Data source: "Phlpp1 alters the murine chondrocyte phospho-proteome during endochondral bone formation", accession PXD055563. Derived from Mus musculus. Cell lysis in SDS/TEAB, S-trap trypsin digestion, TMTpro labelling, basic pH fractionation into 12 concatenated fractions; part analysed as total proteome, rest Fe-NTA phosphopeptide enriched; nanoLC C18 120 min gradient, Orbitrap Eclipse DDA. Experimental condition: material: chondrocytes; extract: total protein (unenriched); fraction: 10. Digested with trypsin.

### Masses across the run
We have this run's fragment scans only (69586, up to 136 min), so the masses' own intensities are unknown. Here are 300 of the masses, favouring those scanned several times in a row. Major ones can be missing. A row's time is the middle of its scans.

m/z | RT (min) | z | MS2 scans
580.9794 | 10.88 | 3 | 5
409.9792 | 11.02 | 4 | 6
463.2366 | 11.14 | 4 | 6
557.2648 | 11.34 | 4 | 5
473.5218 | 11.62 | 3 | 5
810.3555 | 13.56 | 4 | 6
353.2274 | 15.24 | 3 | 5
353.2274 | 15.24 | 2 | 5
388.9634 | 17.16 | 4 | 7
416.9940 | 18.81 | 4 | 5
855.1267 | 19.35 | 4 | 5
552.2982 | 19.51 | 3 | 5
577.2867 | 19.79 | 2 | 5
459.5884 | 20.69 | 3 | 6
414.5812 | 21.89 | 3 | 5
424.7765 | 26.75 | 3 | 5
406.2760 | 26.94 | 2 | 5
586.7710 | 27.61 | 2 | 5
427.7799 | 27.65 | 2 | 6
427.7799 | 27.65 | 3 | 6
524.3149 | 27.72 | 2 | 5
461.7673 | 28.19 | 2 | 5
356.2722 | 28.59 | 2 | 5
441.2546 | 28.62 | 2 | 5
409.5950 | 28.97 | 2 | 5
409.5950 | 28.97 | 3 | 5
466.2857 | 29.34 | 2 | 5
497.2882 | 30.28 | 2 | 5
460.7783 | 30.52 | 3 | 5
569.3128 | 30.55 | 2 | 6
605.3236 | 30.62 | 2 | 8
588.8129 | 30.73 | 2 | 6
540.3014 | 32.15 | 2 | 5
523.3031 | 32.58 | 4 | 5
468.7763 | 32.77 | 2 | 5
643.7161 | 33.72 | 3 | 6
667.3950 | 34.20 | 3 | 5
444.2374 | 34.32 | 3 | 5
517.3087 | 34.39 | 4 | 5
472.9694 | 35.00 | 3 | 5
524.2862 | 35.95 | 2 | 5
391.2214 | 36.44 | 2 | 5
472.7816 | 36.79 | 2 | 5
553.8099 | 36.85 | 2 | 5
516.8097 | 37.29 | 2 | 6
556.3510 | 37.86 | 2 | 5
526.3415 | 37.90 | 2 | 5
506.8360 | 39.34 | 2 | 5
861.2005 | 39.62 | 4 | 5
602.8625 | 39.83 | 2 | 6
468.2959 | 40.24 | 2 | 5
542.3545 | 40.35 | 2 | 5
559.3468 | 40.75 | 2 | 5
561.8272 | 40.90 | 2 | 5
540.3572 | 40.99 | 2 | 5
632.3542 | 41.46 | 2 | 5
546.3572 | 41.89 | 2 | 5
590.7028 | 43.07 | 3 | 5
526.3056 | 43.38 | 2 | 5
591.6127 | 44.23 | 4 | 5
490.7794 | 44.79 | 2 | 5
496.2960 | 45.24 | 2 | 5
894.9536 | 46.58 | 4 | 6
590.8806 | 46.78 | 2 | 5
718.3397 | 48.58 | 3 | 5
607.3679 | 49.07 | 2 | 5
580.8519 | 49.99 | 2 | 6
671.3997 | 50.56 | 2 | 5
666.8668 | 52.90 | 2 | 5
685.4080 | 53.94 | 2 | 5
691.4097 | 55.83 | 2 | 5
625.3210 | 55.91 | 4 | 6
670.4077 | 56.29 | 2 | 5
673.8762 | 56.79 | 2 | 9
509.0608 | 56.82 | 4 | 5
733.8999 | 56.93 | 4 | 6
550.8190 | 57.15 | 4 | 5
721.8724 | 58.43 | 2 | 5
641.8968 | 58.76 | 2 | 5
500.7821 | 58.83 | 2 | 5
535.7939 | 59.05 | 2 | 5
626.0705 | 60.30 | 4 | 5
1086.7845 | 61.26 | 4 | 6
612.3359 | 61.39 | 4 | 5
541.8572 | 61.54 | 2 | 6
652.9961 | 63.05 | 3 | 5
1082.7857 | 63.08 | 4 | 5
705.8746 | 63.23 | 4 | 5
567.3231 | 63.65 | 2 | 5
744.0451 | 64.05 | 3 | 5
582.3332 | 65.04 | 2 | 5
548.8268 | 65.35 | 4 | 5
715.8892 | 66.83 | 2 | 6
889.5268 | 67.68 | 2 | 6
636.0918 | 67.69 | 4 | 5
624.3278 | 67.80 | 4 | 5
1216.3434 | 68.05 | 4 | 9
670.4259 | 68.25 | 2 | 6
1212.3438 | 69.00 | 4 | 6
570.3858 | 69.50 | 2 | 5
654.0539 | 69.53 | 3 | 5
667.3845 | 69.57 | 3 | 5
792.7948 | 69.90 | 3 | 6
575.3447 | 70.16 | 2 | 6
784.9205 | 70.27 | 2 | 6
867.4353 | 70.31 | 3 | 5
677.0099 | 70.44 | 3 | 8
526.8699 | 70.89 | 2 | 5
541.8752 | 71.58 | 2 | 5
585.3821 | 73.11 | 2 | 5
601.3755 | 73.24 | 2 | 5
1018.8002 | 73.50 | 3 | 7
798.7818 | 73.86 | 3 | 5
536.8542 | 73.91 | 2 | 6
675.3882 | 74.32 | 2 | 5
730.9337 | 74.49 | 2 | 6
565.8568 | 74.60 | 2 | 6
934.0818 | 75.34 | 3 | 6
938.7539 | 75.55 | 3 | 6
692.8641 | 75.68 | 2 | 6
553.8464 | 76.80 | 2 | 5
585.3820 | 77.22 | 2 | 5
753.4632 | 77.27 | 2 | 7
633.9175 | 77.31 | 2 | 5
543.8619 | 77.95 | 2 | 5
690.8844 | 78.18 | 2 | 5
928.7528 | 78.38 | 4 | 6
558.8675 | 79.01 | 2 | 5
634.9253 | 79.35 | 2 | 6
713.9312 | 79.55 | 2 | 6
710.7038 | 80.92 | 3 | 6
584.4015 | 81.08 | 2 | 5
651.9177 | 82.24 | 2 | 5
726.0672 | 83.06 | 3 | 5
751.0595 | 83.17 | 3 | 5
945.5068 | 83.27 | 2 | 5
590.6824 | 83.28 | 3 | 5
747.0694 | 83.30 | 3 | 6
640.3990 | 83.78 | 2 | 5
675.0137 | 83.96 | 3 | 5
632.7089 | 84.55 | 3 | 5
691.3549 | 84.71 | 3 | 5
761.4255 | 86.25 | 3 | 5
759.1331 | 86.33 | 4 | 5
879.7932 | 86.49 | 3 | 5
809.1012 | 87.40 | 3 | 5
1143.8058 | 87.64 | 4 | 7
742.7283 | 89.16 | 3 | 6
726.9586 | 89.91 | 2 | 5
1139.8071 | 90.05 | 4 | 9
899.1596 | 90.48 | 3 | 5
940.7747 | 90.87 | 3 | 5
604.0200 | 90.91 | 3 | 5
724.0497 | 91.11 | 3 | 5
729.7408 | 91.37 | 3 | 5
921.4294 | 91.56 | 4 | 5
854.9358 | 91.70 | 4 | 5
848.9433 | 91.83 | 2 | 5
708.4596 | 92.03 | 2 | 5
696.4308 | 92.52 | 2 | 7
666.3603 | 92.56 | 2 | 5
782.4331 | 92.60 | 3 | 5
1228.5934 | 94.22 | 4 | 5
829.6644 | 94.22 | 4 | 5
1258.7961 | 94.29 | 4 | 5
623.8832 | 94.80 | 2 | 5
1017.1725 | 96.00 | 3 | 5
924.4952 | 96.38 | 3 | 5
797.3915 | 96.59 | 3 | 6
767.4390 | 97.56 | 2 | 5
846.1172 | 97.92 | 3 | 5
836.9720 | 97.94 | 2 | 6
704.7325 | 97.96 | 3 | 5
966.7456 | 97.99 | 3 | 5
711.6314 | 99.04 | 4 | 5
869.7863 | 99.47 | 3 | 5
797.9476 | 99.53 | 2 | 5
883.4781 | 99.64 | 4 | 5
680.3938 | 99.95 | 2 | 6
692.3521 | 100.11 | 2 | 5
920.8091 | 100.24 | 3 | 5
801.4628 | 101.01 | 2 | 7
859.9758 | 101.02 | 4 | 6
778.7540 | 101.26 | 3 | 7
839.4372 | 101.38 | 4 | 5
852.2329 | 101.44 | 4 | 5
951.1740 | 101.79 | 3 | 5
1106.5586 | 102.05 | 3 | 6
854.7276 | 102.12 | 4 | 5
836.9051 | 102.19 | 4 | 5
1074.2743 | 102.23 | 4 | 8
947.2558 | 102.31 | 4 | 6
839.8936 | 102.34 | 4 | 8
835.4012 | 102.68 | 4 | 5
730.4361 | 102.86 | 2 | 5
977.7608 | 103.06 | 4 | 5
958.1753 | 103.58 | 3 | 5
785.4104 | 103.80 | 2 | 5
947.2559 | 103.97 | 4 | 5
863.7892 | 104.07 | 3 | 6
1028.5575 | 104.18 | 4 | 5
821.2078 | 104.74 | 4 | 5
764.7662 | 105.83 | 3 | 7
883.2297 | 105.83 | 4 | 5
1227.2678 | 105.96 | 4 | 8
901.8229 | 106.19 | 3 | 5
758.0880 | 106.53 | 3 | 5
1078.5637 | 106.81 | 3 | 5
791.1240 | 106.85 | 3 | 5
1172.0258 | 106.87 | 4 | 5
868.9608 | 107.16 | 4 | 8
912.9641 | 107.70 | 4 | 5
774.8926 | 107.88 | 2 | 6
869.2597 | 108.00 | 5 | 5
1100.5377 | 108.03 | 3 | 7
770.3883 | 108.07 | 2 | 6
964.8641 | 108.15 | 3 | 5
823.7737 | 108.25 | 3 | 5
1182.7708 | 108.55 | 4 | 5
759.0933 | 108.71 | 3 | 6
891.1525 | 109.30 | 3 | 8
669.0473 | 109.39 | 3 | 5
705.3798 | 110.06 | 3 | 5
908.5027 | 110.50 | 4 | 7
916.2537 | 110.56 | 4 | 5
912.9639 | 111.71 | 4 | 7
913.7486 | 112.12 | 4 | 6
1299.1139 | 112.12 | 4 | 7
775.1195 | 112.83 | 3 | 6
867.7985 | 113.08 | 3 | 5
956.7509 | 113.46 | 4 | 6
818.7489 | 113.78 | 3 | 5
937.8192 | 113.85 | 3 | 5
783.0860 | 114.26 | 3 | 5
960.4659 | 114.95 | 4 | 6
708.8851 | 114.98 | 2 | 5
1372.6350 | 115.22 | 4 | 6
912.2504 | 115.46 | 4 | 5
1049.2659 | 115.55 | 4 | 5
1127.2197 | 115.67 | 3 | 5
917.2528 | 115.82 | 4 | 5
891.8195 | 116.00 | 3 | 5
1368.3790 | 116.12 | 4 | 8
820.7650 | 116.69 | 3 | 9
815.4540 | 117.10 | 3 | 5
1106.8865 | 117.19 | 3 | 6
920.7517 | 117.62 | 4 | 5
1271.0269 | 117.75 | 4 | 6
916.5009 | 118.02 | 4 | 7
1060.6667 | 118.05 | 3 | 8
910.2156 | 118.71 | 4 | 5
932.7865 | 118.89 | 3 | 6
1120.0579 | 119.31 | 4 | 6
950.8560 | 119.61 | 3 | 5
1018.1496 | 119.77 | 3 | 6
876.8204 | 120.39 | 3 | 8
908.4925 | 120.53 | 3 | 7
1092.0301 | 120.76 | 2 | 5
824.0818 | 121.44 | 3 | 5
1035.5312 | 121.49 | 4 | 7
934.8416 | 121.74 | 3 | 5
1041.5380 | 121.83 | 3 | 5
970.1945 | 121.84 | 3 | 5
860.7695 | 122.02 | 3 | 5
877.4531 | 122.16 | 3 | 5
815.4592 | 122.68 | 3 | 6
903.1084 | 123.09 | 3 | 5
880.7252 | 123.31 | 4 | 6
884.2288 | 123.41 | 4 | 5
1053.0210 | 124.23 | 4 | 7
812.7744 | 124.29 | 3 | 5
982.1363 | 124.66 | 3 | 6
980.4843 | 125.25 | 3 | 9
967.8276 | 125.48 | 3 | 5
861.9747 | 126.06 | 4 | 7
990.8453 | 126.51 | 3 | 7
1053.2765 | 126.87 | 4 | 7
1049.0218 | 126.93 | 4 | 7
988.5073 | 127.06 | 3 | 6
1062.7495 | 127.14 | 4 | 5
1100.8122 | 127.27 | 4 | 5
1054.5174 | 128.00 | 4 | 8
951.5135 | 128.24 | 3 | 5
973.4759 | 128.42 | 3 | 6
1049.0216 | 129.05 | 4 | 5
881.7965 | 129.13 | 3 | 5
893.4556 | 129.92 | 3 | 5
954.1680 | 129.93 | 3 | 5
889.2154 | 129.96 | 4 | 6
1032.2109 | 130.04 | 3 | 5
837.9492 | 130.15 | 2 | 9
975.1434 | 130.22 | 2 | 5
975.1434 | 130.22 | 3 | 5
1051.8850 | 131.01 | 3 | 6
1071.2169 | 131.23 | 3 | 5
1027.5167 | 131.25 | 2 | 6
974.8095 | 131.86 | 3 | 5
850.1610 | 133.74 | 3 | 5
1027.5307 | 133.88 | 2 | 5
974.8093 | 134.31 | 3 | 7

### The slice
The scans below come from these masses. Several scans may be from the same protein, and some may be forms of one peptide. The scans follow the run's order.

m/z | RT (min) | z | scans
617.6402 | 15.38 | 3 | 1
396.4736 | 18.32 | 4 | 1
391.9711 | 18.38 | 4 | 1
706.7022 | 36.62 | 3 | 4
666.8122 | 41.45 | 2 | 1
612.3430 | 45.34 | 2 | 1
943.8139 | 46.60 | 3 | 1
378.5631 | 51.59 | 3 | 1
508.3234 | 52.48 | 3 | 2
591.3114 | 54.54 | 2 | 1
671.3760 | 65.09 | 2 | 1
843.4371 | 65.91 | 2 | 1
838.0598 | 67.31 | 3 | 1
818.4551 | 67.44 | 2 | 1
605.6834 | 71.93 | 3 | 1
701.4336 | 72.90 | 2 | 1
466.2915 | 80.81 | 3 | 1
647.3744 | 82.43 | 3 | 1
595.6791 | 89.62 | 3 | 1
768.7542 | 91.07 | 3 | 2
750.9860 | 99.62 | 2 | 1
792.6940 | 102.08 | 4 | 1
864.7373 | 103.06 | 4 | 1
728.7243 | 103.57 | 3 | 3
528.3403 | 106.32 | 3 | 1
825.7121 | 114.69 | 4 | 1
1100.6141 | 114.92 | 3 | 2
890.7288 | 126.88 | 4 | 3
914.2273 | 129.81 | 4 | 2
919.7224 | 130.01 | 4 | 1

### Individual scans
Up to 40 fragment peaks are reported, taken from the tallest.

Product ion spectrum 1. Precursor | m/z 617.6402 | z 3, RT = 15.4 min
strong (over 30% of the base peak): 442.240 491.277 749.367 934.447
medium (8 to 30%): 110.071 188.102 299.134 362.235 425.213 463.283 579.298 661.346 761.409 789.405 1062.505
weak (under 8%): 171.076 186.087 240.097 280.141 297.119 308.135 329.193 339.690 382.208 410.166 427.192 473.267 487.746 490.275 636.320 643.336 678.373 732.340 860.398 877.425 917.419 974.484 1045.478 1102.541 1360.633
Assigned peaks: {"y3 +GPR": 329.193, "y4 +P[Oxidation]": 442.240, "y5 +H": 579.298, "y6 +G": 636.320, "y7 +P[Oxidation]": 749.367, "y8 +Q": 877.425, "y9 +G": 934.447, "y10 +Q": 1062.505, "y13 +P[Oxidation]GQ": 1360.633, "b1 +[TMTpro]-G": 362.235, "b2 +E": 491.277, "b4 +P[Oxidation]G": 661.346, "b5 +Q": 789.405, "b7 +QG": 974.484, "b8 +Q": 1102.541, "y4-NH3": 425.213, "y7-NH3": 732.340, "y8-NH3": 860.398, "y9-NH3": 917.419, "y10-NH3": 1045.478, "b2-H2O": 473.267, "b4-H2O": 643.336, "a2": 463.283, "a5": 761.409, "internal P[Oxidation]G": 171.076, "internal GQ": 186.087, "internal P[Oxidation]GQ": 299.134, "internal P[Oxidation]GH": 308.135, "internal P[Oxidation]GQQ": 427.192, "immonium H": 110.071}
Matches: {"[TMTpro]-GEP[Oxidation]GQQGQP[Oxidation]GHP[Oxidation]GPR": "leaning, 75%", "none of these": "doubtful, 25%"}

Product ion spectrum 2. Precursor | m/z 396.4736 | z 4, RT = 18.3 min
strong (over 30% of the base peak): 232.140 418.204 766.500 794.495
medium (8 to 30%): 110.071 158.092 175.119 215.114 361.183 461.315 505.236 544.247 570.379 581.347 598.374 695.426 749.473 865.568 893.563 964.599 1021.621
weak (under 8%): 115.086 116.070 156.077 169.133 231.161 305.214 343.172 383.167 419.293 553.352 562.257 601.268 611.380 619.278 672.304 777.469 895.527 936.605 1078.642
Assigned peaks: {"y1 +R": 175.119, "y2 +G": 232.140, "y3 +E": 361.183, "y4 +G": 418.204, "y5 +S": 505.236, "y6 +G": 562.257, "y7 +G": 619.278, "b1 +[TMTpro]-R": 461.315, "b1²⁺": 231.161, "b2 +H": 598.374, "b3 +P": 695.426, "b4 +V": 794.495, "b5 +V": 893.563, "b6 +A": 964.599, "b7 +G": 1021.621, "b8 +G": 1078.642, "y1-NH3": 158.092, "y2-NH3": 215.114, "y3-H2O": 343.172, "y6-H2O": 544.247, "y7-H2O": 601.268, "y8-H2O": 672.304, "b2-NH3": 581.347, "b4-NH3": 777.469, "a2": 570.379, "a4": 766.500, "a5": 865.568, "a6": 936.605, "immonium H": 110.071, "cleaved tag": 305.214}
Matches: {"[TMTpro]-RHPVVAGGSGEGR": "confident, 99%"}

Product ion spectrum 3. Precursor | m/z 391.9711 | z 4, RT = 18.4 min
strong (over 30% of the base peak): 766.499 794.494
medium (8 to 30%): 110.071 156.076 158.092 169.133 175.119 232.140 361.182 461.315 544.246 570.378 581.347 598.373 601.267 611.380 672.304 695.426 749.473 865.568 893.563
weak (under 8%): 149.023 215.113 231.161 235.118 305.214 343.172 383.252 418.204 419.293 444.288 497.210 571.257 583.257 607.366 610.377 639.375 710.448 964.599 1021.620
Relative to scan 2, the neutral mass is about 18.01 Da lighter. Recurring here: that scan's b4, b5, b6, b7, y1, y2, y3 and y4. Shifted by that mass: that scan's y6 to 544.246, y7 to 601.267.
Assigned peaks: {"y1 +R": 175.119, "y2 +G": 232.140, "y3 +E": 361.182, "y4 +G": 418.204, "y6 +GS[Dehydrated]": 544.246, "y7 +G": 601.267, "y8 +A": 672.304, "b1 +[TMTpro]-R": 461.315, "b1²⁺": 231.161, "b2 +H": 598.373, "b3 +P": 695.426, "b4 +V": 794.494, "b5 +V": 893.563, "b6 +A": 964.599, "b7 +G": 1021.620, "y1-NH3": 158.092, "y2-NH3": 215.113, "y3-H2O": 343.172, "y7-H2O": 583.257, "b2-NH3": 581.347, "a2": 570.378, "a4": 766.499, "a5": 865.568, "internal HP": 235.118, "immonium H": 110.071, "cleaved tag": 305.214}
Matches: {"[TMTpro]-RHPVVAGGS[Dehydrated]GEGR": "fairly confident, 85%", "none of these": "doubtful, 15%"}

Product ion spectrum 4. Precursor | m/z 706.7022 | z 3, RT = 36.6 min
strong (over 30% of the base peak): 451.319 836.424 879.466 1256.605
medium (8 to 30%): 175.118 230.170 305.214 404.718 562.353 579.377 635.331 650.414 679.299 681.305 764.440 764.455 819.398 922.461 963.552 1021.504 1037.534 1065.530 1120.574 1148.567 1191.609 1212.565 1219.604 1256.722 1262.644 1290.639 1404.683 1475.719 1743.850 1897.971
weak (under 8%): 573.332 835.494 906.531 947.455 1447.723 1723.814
Assigned peaks: {"y1 +K[TMTpro]": 451.319, "y2 +Q": 579.377, "y3 +A": 650.414, "y4 +N": 764.455, "y5 +A": 835.494, "y6 +A": 906.531, "b4": 836.424, "b6 +QT": 1065.530, "b7 +M[Oxidation]": 1212.565, "b2-NH3": 573.332, "b4-NH3": 819.398, "b5-NH3": 947.455, "b7-CH4SO": 1148.567, "b8-CH4SO": 1219.604, "b9-CH4SO": 1290.639, "b10-CH4SO": 1404.683, "b11-CH4SO": 1475.719, "a6": 1037.534, "cleaved tag": 305.214}
Matches: {"[TMTpro]-REMDQTM[Oxidation]AANAQK[TMTpro]": "confident, 99%"}

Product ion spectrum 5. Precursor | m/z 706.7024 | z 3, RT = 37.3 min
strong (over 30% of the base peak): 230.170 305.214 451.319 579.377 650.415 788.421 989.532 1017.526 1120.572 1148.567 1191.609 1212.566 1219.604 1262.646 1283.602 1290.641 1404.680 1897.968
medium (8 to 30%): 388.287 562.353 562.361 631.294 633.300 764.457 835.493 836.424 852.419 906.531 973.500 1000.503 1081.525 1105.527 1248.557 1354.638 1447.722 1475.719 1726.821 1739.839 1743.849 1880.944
The same precursor as scan 4. A modification may sit on another residue here, which would move the fragments between the two sites. Recurring here: that scan's b7, y1, y2, y3, y4, y5 and y6.
Assigned peaks: {"y1 +K[TMTpro]": 451.319, "y2 +Q": 579.377, "y3 +A": 650.415, "y4 +N": 764.457, "y5 +A": 835.493, "y6 +A": 906.531, "b4": 852.419, "b6 +QT": 1081.525, "b7 +M": 1212.566, "b8 +A": 1283.602, "b9 +A": 1354.638, "y2-NH3": 562.353, "b4-CH4SO": 788.421, "b6-CH4SO": 1017.526, "b7-CH4SO": 1148.567, "b8-CH4SO": 1219.604, "b8-H2O²⁺": 633.300, "b9-CH4SO": 1290.641, "b10-CH4SO": 1404.680, "b11-CH4SO": 1475.719, "a2": 562.361, "cleaved tag": 305.214}
Matches: {"[TMTpro]-REM[Oxidation]DQTMAANAQK[TMTpro]": "fairly confident, 90%", "[TMTpro]-REMDQTM[Oxidation]AANAQK[TMTpro]": "doubtful, 10%"}
Too few site-determining ions to place the modification firmly.

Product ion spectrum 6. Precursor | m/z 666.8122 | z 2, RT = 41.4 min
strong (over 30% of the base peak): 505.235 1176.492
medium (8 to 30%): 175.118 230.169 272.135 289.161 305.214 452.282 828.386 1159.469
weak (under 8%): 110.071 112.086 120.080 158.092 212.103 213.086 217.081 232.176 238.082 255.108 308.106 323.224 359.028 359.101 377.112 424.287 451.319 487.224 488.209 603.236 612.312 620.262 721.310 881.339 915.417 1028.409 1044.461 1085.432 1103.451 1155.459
Assigned peaks: {"y1 +R": 175.118, "y2 +N": 289.161, "y4 +SE": 505.235, "y5 +D": 620.262, "y6 +T": 721.310, "y7 +C[Carbamidomethyl]": 881.339, "b1 +[TMTpro]-F": 452.282, "b2 +C[Carbamidomethyl]": 612.312, "b4 +TD": 828.386, "b5 +S": 915.417, "b6 +E": 1044.461, "y1-NH3": 158.092, "y2-NH3": 272.135, "y4-H2O": 487.224, "y4-NH3": 488.209, "y5-NH3": 603.236, "a1": 424.287, "internal TD": 217.081, "internal C[Carbamidomethyl]TD-H2O": 359.101, "internal C[Carbamidomethyl]TD": 377.112, "immonium R-NH3": 112.086, "immonium F": 120.080, "cleaved tag": 305.214}
Matches: {"[TMTpro]-FC[Carbamidomethyl]TDSENR": "confident, 99%"}

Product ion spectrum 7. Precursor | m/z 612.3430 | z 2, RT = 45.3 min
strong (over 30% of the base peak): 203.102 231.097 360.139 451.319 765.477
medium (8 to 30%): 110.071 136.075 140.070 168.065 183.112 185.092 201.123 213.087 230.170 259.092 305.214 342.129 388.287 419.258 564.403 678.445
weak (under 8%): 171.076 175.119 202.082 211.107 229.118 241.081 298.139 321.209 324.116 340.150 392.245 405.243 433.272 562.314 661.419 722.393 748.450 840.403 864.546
Assigned peaks: {"y1 +K[TMTpro]": 451.319, "y2 +L": 564.403, "y3 +N": 678.445, "y4 +S": 765.477, "y5 +V": 864.546, "b2 +TE": 231.097, "b3 +E": 360.139, "y3-NH3": 661.419, "y4-NH3": 748.450, "b2-H2O": 213.087, "b3-H2O": 342.129, "a2": 203.102, "internal EV-CO": 201.123, "internal SN": 202.082, "internal EV-H2O": 211.107, "internal EV": 229.118, "internal EE-H2O": 241.081, "internal EE": 259.092, "cleaved tag": 305.214}
Matches: {"TEEVSNLK[TMTpro]": "confident, 99%"}

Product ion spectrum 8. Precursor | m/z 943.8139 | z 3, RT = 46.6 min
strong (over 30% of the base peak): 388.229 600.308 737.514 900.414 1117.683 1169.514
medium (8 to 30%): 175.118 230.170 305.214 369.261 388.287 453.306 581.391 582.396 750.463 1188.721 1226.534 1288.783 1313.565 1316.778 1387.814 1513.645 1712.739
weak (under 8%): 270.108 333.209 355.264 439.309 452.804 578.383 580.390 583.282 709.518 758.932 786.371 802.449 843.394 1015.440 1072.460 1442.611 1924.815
Assigned peaks: {"y1 +R": 175.118, "y4 +GGV": 388.229, "y6 +PD": 600.308, "y8 +GE": 786.371, "y9 +G": 843.394, "y10 +G": 900.414, "y11 +D": 1015.440, "y12 +G": 1072.460, "y13 +P": 1169.514, "y14 +G": 1226.534, "y15 +S": 1313.565, "y16 +E": 1442.611, "y17 +A": 1513.645, "y19 +AQ": 1712.739, "y21 +PD": 1924.815, "b1 +[TMTpro]-K[TMTpro]": 737.514, "b1²⁺": 369.261, "b3²⁺ +PA": 453.306, "b5 +PD": 1117.683, "b6 +A": 1188.721, "b7 +Q": 1316.778, "b8 +A": 1387.814, "b9²⁺ +E": 758.932, "b10²⁺ +S": 802.449, "y6-NH3": 583.282, "a1": 709.518, "a7": 1288.783, "internal PGD": 270.108, "cleaved tag": 305.214}
Matches: {"[TMTpro]-K[TMTpro]PAPDAQAESGPGDGGGEPDGGVR": "confident, 99%"}

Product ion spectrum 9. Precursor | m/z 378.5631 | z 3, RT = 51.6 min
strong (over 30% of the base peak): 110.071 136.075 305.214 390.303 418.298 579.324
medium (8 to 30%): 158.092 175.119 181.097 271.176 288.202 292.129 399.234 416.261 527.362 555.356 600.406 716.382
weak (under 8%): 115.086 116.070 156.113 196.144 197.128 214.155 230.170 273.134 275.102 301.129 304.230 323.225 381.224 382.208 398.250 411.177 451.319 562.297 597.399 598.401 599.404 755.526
Assigned peaks: none
Matches: unidentified

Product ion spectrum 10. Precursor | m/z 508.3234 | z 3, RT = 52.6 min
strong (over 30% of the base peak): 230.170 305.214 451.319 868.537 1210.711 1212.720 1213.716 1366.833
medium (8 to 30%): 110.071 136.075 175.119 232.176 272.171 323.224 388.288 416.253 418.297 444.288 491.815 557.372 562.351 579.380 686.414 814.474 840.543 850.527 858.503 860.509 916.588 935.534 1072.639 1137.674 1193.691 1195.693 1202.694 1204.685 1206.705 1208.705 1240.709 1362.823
Assigned peaks: {"y1 +K[TMTpro]": 451.319, "y2 +Q": 579.380, "b4²⁺": 416.253, "b6 +IQ": 1072.639, "y2-NH3": 562.351, "b2-NH3": 557.372, "b3-NH3": 686.414, "b4-NH3": 814.474, "cleaved tag": 305.214}
Matches: {"[TMTpro]-RLEQIQK[TMTpro]": "confident, 98%"}

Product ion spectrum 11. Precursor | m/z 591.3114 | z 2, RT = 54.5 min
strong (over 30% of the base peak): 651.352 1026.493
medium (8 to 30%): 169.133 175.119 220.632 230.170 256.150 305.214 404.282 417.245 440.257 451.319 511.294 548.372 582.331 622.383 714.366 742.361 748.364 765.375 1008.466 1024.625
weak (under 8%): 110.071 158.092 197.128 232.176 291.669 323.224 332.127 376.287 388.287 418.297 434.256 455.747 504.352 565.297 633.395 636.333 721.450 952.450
Assigned peaks: {"y1 +R": 175.119, "y3 +LE": 417.245, "y6 +MAE": 748.364, "b1 +[TMTpro]-E": 434.256, "b2 +M": 565.297, "b3 +A": 636.333, "b4 +E": 765.375, "y1-NH3": 158.092, "cleaved tag": 305.214}
Matches: {"[TMTpro]-EMAELER": "confident, 99%"}

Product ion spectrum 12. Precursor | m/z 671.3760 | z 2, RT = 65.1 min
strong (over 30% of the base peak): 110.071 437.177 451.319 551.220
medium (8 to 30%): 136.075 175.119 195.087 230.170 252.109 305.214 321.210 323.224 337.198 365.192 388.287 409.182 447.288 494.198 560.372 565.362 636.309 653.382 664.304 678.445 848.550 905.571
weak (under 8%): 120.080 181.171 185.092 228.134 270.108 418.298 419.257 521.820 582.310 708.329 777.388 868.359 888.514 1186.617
Assigned peaks: none
Matches: unknown

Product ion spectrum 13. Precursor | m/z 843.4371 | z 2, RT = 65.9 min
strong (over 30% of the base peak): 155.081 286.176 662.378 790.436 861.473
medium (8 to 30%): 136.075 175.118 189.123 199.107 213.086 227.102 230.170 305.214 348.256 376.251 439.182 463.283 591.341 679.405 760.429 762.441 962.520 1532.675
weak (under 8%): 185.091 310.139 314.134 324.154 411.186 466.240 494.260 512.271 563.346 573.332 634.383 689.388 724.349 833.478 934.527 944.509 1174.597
Assigned peaks: {"y2 +GL": 189.123, "y3 +P": 286.176, "y5 +PE": 512.271, "y7 +PD": 724.349, "b1 +[TMTpro]-A": 376.251, "b2 +S": 463.283, "b3 +Q": 591.341, "b4 +A": 662.378, "b5 +Q": 790.436, "b6 +A": 861.473, "b7 +T": 962.520, "b9 +PD": 1174.597, "y5-H2O": 494.260, "b3-H2O": 573.332, "b7-H2O": 944.509, "a1": 348.256, "a3": 563.346, "a4": 634.383, "a5": 762.441, "a6": 833.478, "a7": 934.527, "internal PG": 155.081, "internal PD-CO": 185.091, "internal TP": 199.107, "internal PD": 213.086, "internal PE": 227.102, "internal PDP": 310.139, "internal TPD": 314.134, "internal PEP": 324.154, "internal TPDP": 411.186, "internal PDPE": 439.182, "cleaved tag": 305.214}
Matches: {"[TMTpro]-ASQAQATPDPEPGL": "confident, 99%"}

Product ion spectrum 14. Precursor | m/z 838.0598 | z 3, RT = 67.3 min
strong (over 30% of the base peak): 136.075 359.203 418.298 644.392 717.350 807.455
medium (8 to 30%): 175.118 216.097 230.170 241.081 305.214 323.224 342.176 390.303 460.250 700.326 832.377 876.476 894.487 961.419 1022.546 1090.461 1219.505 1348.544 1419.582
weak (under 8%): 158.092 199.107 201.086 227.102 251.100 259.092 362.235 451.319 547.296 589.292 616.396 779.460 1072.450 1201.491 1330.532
Assigned peaks: {"y1 +R": 175.118, "y3 +PS": 359.203, "y4 +T": 460.250, "y5 +E": 589.292, "y6 +Q": 717.350, "y7 +D": 832.377, "y8 +E": 961.419, "y9 +E": 1090.461, "y10 +E": 1219.505, "y11 +E": 1348.544, "y12 +A": 1419.582, "b1 +[TMTpro]-L": 418.298, "b3 +PE": 644.392, "b4 +Y": 807.455, "b5 +S": 894.487, "b6 +Q": 1022.546, "y1-NH3": 158.092, "y3-NH3": 342.176, "y6-NH3": 700.326, "y9-H2O": 1072.450, "y10-H2O": 1201.491, "y11-H2O": 1330.532, "b5-H2O": 876.476, "a1": 390.303, "a3": 616.396, "a4": 779.460, "internal TP": 199.107, "internal AE": 201.086, "internal SQ": 216.097, "internal PE": 227.102, "internal EE-H2O": 241.081, "internal YS": 251.100, "internal EE": 259.092, "immonium Y": 136.075, "cleaved tag": 305.214}
Matches: {"[TMTpro]-LPEYSQAAEEEEDQETPSR": "confident, 99%"}

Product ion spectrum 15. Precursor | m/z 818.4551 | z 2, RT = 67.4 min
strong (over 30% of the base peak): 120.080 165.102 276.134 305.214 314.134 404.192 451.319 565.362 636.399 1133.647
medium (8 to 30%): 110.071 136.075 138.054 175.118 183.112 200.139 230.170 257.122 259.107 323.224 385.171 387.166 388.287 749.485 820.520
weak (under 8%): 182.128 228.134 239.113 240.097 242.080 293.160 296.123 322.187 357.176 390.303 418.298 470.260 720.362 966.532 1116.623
Assigned peaks: {"y1 +K[TMTpro]": 451.319, "y2 +N": 565.362, "y3 +A": 636.399, "y4 +L": 749.485, "y5 +A": 820.520, "y8 +PTD": 1133.647, "b2 +FQ": 276.134, "b3 +Q": 404.192, "y8-NH3": 1116.623, "b2-NH3": 259.107, "b3-NH3": 387.166, "internal QV-CO": 200.139, "internal QV": 228.134, "internal QQ": 257.122, "internal PTD-H2O": 296.123, "internal PTD": 314.134, "internal PTDA": 385.171, "immonium F": 120.080, "cleaved tag": 305.214}
Matches: {"FQQVPTDALANK[TMTpro]": "confident, 99%"}

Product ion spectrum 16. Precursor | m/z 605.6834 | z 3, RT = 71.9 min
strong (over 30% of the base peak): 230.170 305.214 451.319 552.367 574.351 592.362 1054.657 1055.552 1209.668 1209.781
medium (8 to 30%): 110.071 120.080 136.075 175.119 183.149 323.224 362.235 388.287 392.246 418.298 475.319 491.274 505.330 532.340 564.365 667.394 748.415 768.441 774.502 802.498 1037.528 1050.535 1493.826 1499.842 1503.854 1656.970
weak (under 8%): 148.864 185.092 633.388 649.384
Assigned peaks: {"y1 +K[TMTpro]": 451.319, "y2 +T": 552.367, "y3 +D": 667.394, "y4 +T": 768.441, "b1 +[TMTpro]-S": 392.246, "b2 +L": 505.330, "b3 +S": 592.362, "b5 +PL": 802.498, "y3-H2O": 649.384, "b3-H2O": 574.351, "a3": 564.365, "a5": 774.502, "internal SP": 185.092, "cleaved tag": 305.214}
Matches: {"[TMTpro]-SLSPLSGTTDTK[TMTpro]": "confident, 99%"}

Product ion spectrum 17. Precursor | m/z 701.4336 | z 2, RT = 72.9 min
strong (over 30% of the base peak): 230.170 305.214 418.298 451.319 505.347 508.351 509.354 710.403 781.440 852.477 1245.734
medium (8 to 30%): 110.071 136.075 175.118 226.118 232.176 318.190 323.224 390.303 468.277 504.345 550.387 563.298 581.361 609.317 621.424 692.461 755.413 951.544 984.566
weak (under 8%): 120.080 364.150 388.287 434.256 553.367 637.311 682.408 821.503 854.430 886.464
Assigned peaks: {"y1 +K[TMTpro]": 451.319, "y2 +V": 550.387, "y3 +A": 621.424, "y4 +A": 692.461, "y5 +E": 821.503, "y6 +Y": 984.566, "b1 +[TMTpro]-L": 418.298, "b2 +Y": 581.361, "b3 +E": 710.403, "b4 +A": 781.440, "b5 +A": 852.477, "b6 +V": 951.544, "a1": 390.303, "a2": 553.367, "a3": 682.408, "internal YEA": 364.150, "immonium Y": 136.075, "cleaved tag": 305.214}
Matches: {"[TMTpro]-LYEAAVK[TMTpro]": "confident, 99%"}

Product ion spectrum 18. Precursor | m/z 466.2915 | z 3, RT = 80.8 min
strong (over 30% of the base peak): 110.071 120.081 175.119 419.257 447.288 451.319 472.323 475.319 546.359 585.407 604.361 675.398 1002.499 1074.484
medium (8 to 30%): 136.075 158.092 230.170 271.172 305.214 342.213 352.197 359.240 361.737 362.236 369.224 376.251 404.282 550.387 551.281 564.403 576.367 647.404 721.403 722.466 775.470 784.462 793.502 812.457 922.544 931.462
Assigned peaks: {"y1 +R": 175.119, "y3 +AL": 359.240, "y4 +I": 472.323, "y5 +L": 585.407, "y6 +H": 722.466, "y6²⁺": 361.737, "y7 +A": 793.502, "y8 +E": 922.544, "b1 +[TMTpro]-G": 362.236, "b2 +L": 475.319, "b3 +E": 604.361, "b4 +A": 675.398, "b5 +H": 812.457, "y1-NH3": 158.092, "y2-NH3": 271.172, "y3-NH3": 342.213, "a3": 576.367, "a4": 647.404, "a5": 784.462, "immonium H": 110.071, "cleaved tag": 305.214}
Matches: {"[TMTpro]-GLEAHLIALR": "confident, 99%"}

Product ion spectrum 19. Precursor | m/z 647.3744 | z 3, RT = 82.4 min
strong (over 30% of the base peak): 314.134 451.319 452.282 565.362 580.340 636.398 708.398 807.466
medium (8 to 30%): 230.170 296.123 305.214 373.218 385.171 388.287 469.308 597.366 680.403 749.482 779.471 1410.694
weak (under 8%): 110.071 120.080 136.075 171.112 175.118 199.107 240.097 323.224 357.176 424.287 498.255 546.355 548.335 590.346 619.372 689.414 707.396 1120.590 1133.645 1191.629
Compared with scan 15, the neutral mass is about 304.21 Da heavier. Recurring here: scan 15's y1, y2, y3, y4 and y8. Shifted by that mass: scan 15's b2 to 580.340, b3 to 708.398.
Assigned peaks: {"y1 +K[TMTpro]": 451.319, "y2 +N": 565.362, "y3 +A": 636.398, "y4 +L": 749.482, "y8": 1133.645, "b1 +[TMTpro]-F": 452.282, "b2 +Q": 580.340, "b3 +Q": 708.398, "b4 +V": 807.466, "b7 +PTD": 1120.590, "b8 +A": 1191.629, "y2-NH3": 548.335, "y3-NH3": 619.372, "a1": 424.287, "a3": 680.403, "a4": 779.471, "internal PT-CO": 171.112, "internal PT": 199.107, "internal PTD-H2O": 296.123, "internal PTD": 314.134, "internal PTDA": 385.171, "internal PTDAL": 498.255, "immonium F": 120.080, "cleaved tag": 305.214}
Matches: {"[TMTpro]-FQQVPTDALANK[TMTpro]": "confident, 99%"}

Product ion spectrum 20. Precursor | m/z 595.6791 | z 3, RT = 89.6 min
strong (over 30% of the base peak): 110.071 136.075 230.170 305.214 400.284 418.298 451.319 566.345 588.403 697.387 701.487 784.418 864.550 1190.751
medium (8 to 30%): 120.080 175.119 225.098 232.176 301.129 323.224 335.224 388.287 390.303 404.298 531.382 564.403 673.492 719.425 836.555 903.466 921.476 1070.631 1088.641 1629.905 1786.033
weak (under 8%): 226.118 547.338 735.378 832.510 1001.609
Assigned peaks: {"y1 +K[TMTpro]": 451.319, "y2 +D": 566.345, "y3 +M": 697.387, "y4 +S": 784.418, "y5 +H": 921.476, "b1 +[TMTpro]-L": 418.298, "b2 +L": 531.382, "b3 +G": 588.403, "b4 +L": 701.487, "b5 +Y": 864.550, "b6 +H": 1001.609, "b7 +S": 1088.641, "y5-H2O": 903.466, "b7-H2O": 1070.631, "a1": 390.303, "a4": 673.492, "a5": 836.555, "internal HS": 225.098, "internal YH": 301.129, "immonium H": 110.071, "immonium Y": 136.075, "cleaved tag": 305.214}
Matches: {"[TMTpro]-LLGLYHSMDK[TMTpro]": "confident, 99%"}

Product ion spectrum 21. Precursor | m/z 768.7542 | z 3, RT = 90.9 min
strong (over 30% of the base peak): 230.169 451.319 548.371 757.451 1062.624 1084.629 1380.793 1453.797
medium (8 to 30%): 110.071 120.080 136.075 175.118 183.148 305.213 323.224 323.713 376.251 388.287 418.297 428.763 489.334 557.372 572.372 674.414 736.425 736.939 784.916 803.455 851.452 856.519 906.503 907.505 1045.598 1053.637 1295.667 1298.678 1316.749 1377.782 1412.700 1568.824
Assigned peaks: {"y1 +K[TMTpro]": 451.319, "y4 +GNN": 736.425, "y5 +N[Deamidated]": 851.452, "b1 +[TMTpro]-L": 418.297, "b6": 1062.624, "b9 +YLD": 1453.797, "b10 +N[Deamidated]": 1568.824, "b10²⁺": 784.916, "b2-NH3": 557.372, "b6-NH3": 1045.598, "immonium Y": 136.075, "cleaved tag": 305.213}
Matches: {"[TMTpro]-LRPIYDYLDN[Deamidated]GNNK[TMTpro]": "fairly confident, 85%", "none of these": "doubtful, 15%"}

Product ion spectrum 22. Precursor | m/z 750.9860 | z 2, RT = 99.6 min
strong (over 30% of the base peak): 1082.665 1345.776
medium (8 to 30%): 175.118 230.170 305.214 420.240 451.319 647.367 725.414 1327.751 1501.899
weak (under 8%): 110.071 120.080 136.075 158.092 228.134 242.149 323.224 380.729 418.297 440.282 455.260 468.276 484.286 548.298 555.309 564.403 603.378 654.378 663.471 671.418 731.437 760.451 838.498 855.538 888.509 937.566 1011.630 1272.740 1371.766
Assigned peaks: {"y1 +K[TMTpro]": 451.319, "y2 +L": 564.403, "y3 +V": 663.471, "b1 +[TMTpro]-Y": 468.276, "b2 +S": 555.309, "b3 +V": 654.378, "b4 +A": 725.414, "b5 +L": 838.498, "b6 +V": 937.566, "a1": 440.282, "immonium Y": 136.075, "cleaved tag": 305.214}
Matches: {"[TMTpro]-YSVALVLK[TMTpro]": "confident, 99%"}
Further peaks fit a co-eluting peptide: [TMTpro]-DAGVIAGLNVLR, charge 2, m/z 751.45; its peaks: y1 175.118, b3 548.298, b4 647.367, y6 671.418, b5 760.451, y8 855.538, b7 888.509, y10 1011.630, y11 1082.665

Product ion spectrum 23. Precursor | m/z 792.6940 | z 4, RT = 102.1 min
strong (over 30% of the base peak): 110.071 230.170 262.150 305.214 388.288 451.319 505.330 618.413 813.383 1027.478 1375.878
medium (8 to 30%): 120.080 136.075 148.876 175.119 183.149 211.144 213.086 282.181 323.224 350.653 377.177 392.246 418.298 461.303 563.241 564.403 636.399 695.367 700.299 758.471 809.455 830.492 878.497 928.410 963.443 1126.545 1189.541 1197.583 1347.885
Assigned peaks: {"y1 +R": 175.119, "y2 +S": 262.150, "y3 +D": 377.177, "y5 +AD": 563.241, "y6 +H": 700.299, "y6²⁺": 350.653, "y7 +L": 813.383, "y8 +D": 928.410, "y9 +V": 1027.478, "y10 +V": 1126.545, "y11 +A": 1197.583, "b1 +[TMTpro]-S": 392.246, "b2 +L": 505.330, "b3 +I": 618.413, "b5 +PD": 830.492, "b7 +IK[TMTpro]": 1375.878, "a7": 1347.885, "internal IP-CO": 183.149, "internal IP": 211.144, "internal PD": 213.086, "internal PLA": 282.181, "internal PDIK[TMTpro]": 758.471, "immonium H": 110.071, "cleaved tag": 305.214}
Matches: {"[TMTpro]-SLIPDIK[TMTpro]PLAGQEAVVDLHADDSR": "confident, 99%"}

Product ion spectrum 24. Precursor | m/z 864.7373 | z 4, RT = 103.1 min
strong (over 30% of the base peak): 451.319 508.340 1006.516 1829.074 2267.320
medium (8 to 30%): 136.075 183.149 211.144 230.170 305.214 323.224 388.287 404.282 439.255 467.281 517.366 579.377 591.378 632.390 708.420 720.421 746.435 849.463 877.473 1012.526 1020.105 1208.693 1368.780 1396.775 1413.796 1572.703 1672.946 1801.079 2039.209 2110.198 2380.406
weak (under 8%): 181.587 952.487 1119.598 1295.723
Assigned peaks: {"y1 +K[TMTpro]": 451.319, "y2 +G": 508.340, "b7": 1208.693, "b8 +S": 1295.723, "b9 +T": 1396.775, "b10 +K[TMTpro]": 1829.074, "b12 +PI": 2039.209, "b12²⁺": 1020.105, "b14 +ID": 2267.320, "b15 +L": 2380.406, "y3-CH4SO": 591.378, "y4-CH4SO": 720.421, "y5-CH4SO": 849.463, "y6-CH4SO": 1012.526, "a9": 1368.780, "a10": 1801.079, "internal PI-CO": 183.149, "internal PI": 211.144, "internal PIID": 439.255, "immonium Y": 136.075, "cleaved tag": 305.214}
Matches: {"[TMTpro]-RIQTYLESTK[TMTpro]PIIDLYEEM[Oxidation]GK[TMTpro]": "fairly confident, 90%"}

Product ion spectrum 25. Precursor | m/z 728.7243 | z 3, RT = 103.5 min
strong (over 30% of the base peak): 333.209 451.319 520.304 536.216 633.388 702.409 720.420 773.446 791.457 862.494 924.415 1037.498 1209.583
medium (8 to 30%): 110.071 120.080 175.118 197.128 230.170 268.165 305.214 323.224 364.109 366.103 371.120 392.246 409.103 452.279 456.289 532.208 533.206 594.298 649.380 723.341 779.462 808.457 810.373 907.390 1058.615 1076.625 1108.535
Assigned peaks: none
Matches: no peptide assigned

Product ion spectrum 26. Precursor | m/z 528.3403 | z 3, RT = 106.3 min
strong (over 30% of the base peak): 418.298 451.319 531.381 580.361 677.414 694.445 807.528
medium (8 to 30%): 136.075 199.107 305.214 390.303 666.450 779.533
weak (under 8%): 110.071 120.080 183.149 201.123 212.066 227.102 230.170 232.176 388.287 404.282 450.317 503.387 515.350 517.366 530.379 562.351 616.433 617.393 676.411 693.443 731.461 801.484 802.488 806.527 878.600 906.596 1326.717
Assigned peaks: {"y1 +K[TMTpro]": 451.319, "y2 +E": 580.361, "y3 +P": 677.414, "b1 +[TMTpro]-L": 418.298, "b2 +I": 531.381, "b3 +Y": 694.445, "b4 +L": 807.528, "b5 +V": 906.596, "y2-H2O": 562.351, "a1": 390.303, "a2": 503.387, "a3": 666.450, "a4": 779.533, "a5": 878.600, "internal PE-CO": 199.107, "internal PE": 227.102, "immonium Y": 136.075, "cleaved tag": 305.214}
Matches: {"[TMTpro]-LIYLVPEK[TMTpro]": "confident, 99%"}

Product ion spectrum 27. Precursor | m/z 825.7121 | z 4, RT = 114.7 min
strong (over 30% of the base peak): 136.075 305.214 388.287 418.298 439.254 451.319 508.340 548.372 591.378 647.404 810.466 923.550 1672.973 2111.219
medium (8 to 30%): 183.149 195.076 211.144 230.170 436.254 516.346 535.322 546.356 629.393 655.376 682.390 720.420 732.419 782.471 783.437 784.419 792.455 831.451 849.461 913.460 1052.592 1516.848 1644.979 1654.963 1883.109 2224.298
Relative to scan 24, the neutral mass is about 156.10 Da lighter. Shared peaks include scan 24's y1 and y2. Moved by the same mass: that scan's b7 to 1052.592 (b6 here), b10 to 1672.973 (b9 here), b12 to 1883.109 (b11 here), b14 to 2111.219 (b13 here), b15 to 2224.298 (b14 here).
Assigned peaks: {"y1 +K[TMTpro]": 451.319, "y2 +G": 508.340, "y3 +M[Oxidation]": 655.376, "y4 +E": 784.419, "y5 +E": 913.460, "b1 +[TMTpro]-I": 418.298, "b2 +Q": 546.356, "b3 +T": 647.404, "b4 +Y": 810.466, "b5 +L": 923.550, "b6 +E": 1052.592, "b9 +STK[TMTpro]": 1672.973, "b11 +PI": 1883.109, "b13 +ID": 2111.219, "b14 +L": 2224.298, "y3-CH4SO": 591.378, "y4-CH4SO": 720.420, "y5-CH4SO": 849.461, "b3-H2O": 629.393, "b4-H2O": 792.455, "b9-H2O": 1654.963, "a4": 782.471, "a9": 1644.979, "internal PI-CO": 183.149, "internal PI": 211.144, "internal PIID": 439.254, "immonium Y": 136.075, "cleaved tag": 305.214}
Matches: {"[TMTpro]-IQTYLESTK[TMTpro]PIIDLYEEM[Oxidation]GK[TMTpro]": "confident, 99%"}

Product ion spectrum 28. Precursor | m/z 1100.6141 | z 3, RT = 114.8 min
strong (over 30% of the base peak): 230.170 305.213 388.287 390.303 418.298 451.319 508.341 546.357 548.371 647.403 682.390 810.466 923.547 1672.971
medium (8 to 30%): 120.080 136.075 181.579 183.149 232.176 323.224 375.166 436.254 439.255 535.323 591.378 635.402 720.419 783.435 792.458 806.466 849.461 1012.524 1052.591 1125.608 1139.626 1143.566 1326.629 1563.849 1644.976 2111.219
Same neutral mass as scan 27, at another charge and at about the same time. Recurring here: that scan's b3, b4, b5, b6, b9, b13, y1 and y2.
Assigned peaks: {"y1 +K[TMTpro]": 451.319, "y2 +G": 508.341, "b1 +[TMTpro]-I": 418.298, "b2 +Q": 546.357, "b3 +T": 647.403, "b4 +Y": 810.466, "b5 +L": 923.547, "b6 +E": 1052.591, "b7 +S": 1139.626, "b9 +TK[TMTpro]": 1672.971, "b13": 2111.219, "y3-CH4SO": 591.378, "y4-CH4SO": 720.419, "y5-CH4SO": 849.461, "y6-CH4SO": 1012.524, "y7-CH4SO": 1125.608, "y11-CH4SO": 1563.849, "b4-H2O": 792.458, "a1": 390.303, "a9": 1644.976, "internal PIID": 439.255, "immonium Y": 136.075, "cleaved tag": 305.213}
Matches: {"[TMTpro]-IQTYLESTK[TMTpro]PIIDLYEEM[Oxidation]GK[TMTpro]": "confident, 99%"}

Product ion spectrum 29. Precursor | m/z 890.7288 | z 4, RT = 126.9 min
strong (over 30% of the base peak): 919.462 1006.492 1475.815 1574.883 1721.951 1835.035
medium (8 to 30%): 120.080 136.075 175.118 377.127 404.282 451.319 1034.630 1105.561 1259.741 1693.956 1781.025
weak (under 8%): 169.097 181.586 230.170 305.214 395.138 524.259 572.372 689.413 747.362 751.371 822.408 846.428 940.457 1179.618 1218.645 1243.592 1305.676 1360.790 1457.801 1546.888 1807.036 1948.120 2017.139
Assigned peaks: {"y1 +R": 175.118, "y6": 751.371, "y7 +A": 822.408, "y8 +P": 919.462, "y9 +S": 1006.492, "y10 +V": 1105.561, "y11 +L": 1218.645, "y12 +S": 1305.676, "b6": 1034.630, "b8 +PQ": 1259.741, "b9 +T": 1360.790, "b10 +D": 1475.815, "b11 +V": 1574.883, "b12 +F": 1721.951, "b13 +L": 1835.035, "b14 +I": 1948.120, "b10-H2O": 1457.801, "a11": 1546.888, "a12": 1693.956, "a13": 1807.036, "internal PA": 169.097, "internal C[Carbamidomethyl]FS-H2O": 377.127, "internal C[Carbamidomethyl]FS": 395.138, "immonium F": 120.080, "immonium Y": 136.075, "cleaved tag": 305.214}
Matches: {"[TMTpro]-LRPLSYPQTDVFLIC[Carbamidomethyl]FSLVSPASFENVR": "confident, 99%"}

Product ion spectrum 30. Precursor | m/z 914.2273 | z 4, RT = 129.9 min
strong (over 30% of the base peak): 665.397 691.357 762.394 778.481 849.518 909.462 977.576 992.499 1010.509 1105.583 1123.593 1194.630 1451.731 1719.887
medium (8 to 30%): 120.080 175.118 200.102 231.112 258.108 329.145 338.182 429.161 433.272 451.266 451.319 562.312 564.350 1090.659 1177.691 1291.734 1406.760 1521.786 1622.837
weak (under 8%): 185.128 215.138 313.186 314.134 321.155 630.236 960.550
Assigned peaks: {"y1 +R": 175.118, "y2 +Y": 338.182, "y3 +L": 451.266, "y4 +I": 564.350, "y5 +T": 665.397, "y6 +L": 778.481, "y7 +A": 849.518, "y8 +Q": 977.576, "y9 +L": 1090.659, "y10 +S": 1177.691, "y11 +N": 1291.734, "y12 +D": 1406.760, "y13 +D": 1521.786, "y14 +T": 1622.837, "y15 +P": 1719.887, "b1 +[TMTpro]-Q": 433.272, "b2 +E": 562.312, "b3 +E": 691.357, "b4 +A": 762.394, "b5 +F": 909.462, "b6 +T": 1010.509, "b7 +L": 1123.593, "b8 +A": 1194.630, "b10 +QE": 1451.731, "y2-NH3": 321.155, "y8-NH3": 960.550, "b6-H2O": 992.499, "b7-H2O": 1105.583, "internal LA": 185.128, "internal AQ": 200.102, "internal TL": 215.138, "internal QE": 258.108, "internal LAQ": 313.186, "internal PTD": 314.134, "internal AQE": 329.145, "internal PTDD": 429.161, "internal PTDDNS": 630.236, "immonium F": 120.080}
Matches: {"[TMTpro]-QEEAFTLAQEVAALEPTDDNSLQALTILYR": "confident, 99%"}

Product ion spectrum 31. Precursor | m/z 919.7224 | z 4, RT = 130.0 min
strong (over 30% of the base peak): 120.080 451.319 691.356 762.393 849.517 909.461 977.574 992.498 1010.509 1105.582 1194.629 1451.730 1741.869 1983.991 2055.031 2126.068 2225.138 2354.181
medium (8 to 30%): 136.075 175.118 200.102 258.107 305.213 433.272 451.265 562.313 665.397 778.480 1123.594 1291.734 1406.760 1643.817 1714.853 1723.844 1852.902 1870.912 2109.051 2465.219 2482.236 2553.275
Against scan 30, the neutral mass is about 21.98 Da heavier. Shared peaks include scan 30's y1, y3, y5, y6, y7, y8, y11 and y12. Shifted by that mass: that scan's y15 to 1741.869.
Assigned peaks: {"y1 +R": 175.118, "y3 +LY": 451.265, "y5 +TI": 665.397, "y6 +L": 778.480, "y7 +A": 849.517, "y8 +Q": 977.574, "y11 +NSL": 1291.734, "y12 +D": 1406.760, "y15 +PTD[Cation:Na]": 1741.869, "y16 +E": 1870.912, "y17 +L": 1983.991, "y17²⁺": 992.498, "y18 +A": 2055.031, "y19 +A": 2126.068, "y20 +V": 2225.138, "y21 +E": 2354.181, "y22 +Q": 2482.236, "y23 +A": 2553.275, "b1 +[TMTpro]-Q": 433.272, "b2 +E": 562.313, "b3 +E": 691.356, "b4 +A": 762.393, "b5 +F": 909.461, "b6 +T": 1010.509, "b7 +L": 1123.594, "b8 +A": 1194.629, "b10 +QE": 1451.730, "y15-H2O": 1723.844, "y16-H2O": 1852.902, "y19-NH3": 2109.051, "y22-NH3": 2465.219, "b7-H2O": 1105.582, "internal AQ": 200.102, "internal QE": 258.107, "immonium F": 120.080, "immonium Y": 136.075, "cleaved tag": 305.213}
Matches: {"[TMTpro]-QEEAFTLAQEVAALEPTDDNSLQALTILYR with a sodium ion in place of a proton (+21.982 Da) (unlocalised)": "fairly confident, 90%"}

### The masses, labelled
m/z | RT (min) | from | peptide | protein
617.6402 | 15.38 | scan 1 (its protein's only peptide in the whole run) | [TMTpro]-GEP[Oxidation]GQQGQP[Oxidation]GHP[Oxidation]GPR (uncertain) | Col27a1, if the peptide is right (rests on one peptide)
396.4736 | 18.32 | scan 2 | [TMTpro]-RHPVVAGGSGEGR | Larp1
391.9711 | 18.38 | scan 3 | [TMTpro]-RHPVVAGGS[Dehydrated]GEGR | Larp1
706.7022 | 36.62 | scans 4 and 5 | [TMTpro]-REMDQTM[Oxidation]AANAQK[TMTpro] | Cmpk1
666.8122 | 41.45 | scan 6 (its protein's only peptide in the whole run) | [TMTpro]-FC[Carbamidomethyl]TDSENR | Stk38l (rests on one peptide)
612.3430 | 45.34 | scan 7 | TEEVSNLK[TMTpro] | Larp1
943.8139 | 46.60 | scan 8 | [TMTpro]-K[TMTpro]PAPDAQAESGPGDGGGEPDGGVR | Larp1
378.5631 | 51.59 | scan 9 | no label | -
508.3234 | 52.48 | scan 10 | [TMTpro]-RLEQIQK[TMTpro] | Itsn2
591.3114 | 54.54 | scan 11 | [TMTpro]-EMAELER | Commd5
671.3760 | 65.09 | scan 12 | no label | -
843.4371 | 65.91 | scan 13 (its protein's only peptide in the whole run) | [TMTpro]-ASQAQATPDPEPGL | Gorasp1 (rests on one peptide)
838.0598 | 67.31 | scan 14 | [TMTpro]-LPEYSQAAEEEEDQETPSR | a variant or close relative of Acin1
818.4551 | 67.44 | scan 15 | FQQVPTDALANK[TMTpro] | Larp1
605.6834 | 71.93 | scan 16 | [TMTpro]-SLSPLSGTTDTK[TMTpro] | Acin1
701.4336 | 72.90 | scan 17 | [TMTpro]-LYEAAVK[TMTpro] | Naa25
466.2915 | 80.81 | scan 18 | [TMTpro]-GLEAHLIALR | Naa25
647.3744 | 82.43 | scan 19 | [TMTpro]-FQQVPTDALANK[TMTpro] | Larp1
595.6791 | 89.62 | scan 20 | [TMTpro]-LLGLYHSMDK[TMTpro] | Naa25
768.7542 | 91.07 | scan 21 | [TMTpro]-LRPIYDYLDN[Deamidated]GNNK[TMTpro] | Naa25
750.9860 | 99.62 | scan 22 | [TMTpro]-YSVALVLK[TMTpro] | Commd5
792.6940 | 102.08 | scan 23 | [TMTpro]-SLIPDIK[TMTpro]PLAGQEAVVDLHADDSR | Acin1
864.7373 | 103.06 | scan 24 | [TMTpro]-RIQTYLESTK[TMTpro]PIIDLYEEM[Oxidation]GK[TMTpro] | Cmpk1
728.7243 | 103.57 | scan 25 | no label | -
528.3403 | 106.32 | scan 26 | [TMTpro]-LIYLVPEK[TMTpro] | Itsn2
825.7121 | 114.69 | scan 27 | [TMTpro]-IQTYLESTK[TMTpro]PIIDLYEEM[Oxidation]GK[TMTpro] | Cmpk1
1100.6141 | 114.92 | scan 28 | [TMTpro]-IQTYLESTK[TMTpro]PIIDLYEEM[Oxidation]GK[TMTpro] | Cmpk1
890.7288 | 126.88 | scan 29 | [TMTpro]-LRPLSYPQTDVFLIC[Carbamidomethyl]FSLVSPASFENVR | Rac1 (or a close relative)
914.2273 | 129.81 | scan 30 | [TMTpro]-QEEAFTLAQEVAALEPTDDNSLQALTILYR | Naa25
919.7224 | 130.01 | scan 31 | [TMTpro]-QEEAFTLAQEVAALEPTDDNSLQALTILYR, carrying a sodium ion in place of a proton (+21.982 Da) at an undetermined site | Naa25

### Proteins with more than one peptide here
- Scans 2, 3, 7, 8, 15 and 19: 4 peptides of La-related protein 1 (Larp1, Q6ZQ58). These scans cover residues 27-50, 509-516, 719-730 and 1015-1027 of its 1072 residues.
- Scans 4, 5, 24, 27 and 28: 3 peptides of UMP-CMP kinase (Cmpk1, Q9DBP5). These scans cover residues 74-86 and 151-171 of its 196 residues.
- Scans 10 and 26: 2 peptides of Intersectin-2 (Itsn2, Q9Z0R6). These scans cover residues 552-559 and 653-659 of its 1659 residues.
- Scans 11 and 22: 2 peptides of COMM domain-containing protein 5 (Commd5, Q8R395). These scans cover residues 202-216 of its 224 residues.
- Scans 14, 16 and 23: 3 peptides of Apoptotic chromatin condensation inducer in the nucleus (Acin1, Q9JIX8) or of its close relatives.
- Scans 17, 18, 20, 21, 30 and 31: 5 peptides of N-alpha-acetyltransferase 25, NatB auxiliary subunit (Naa25, Q8BWZ3). These scans cover residues 15-28, 61-90, 101-107, 423-432 and 910-919 of its 972 residues.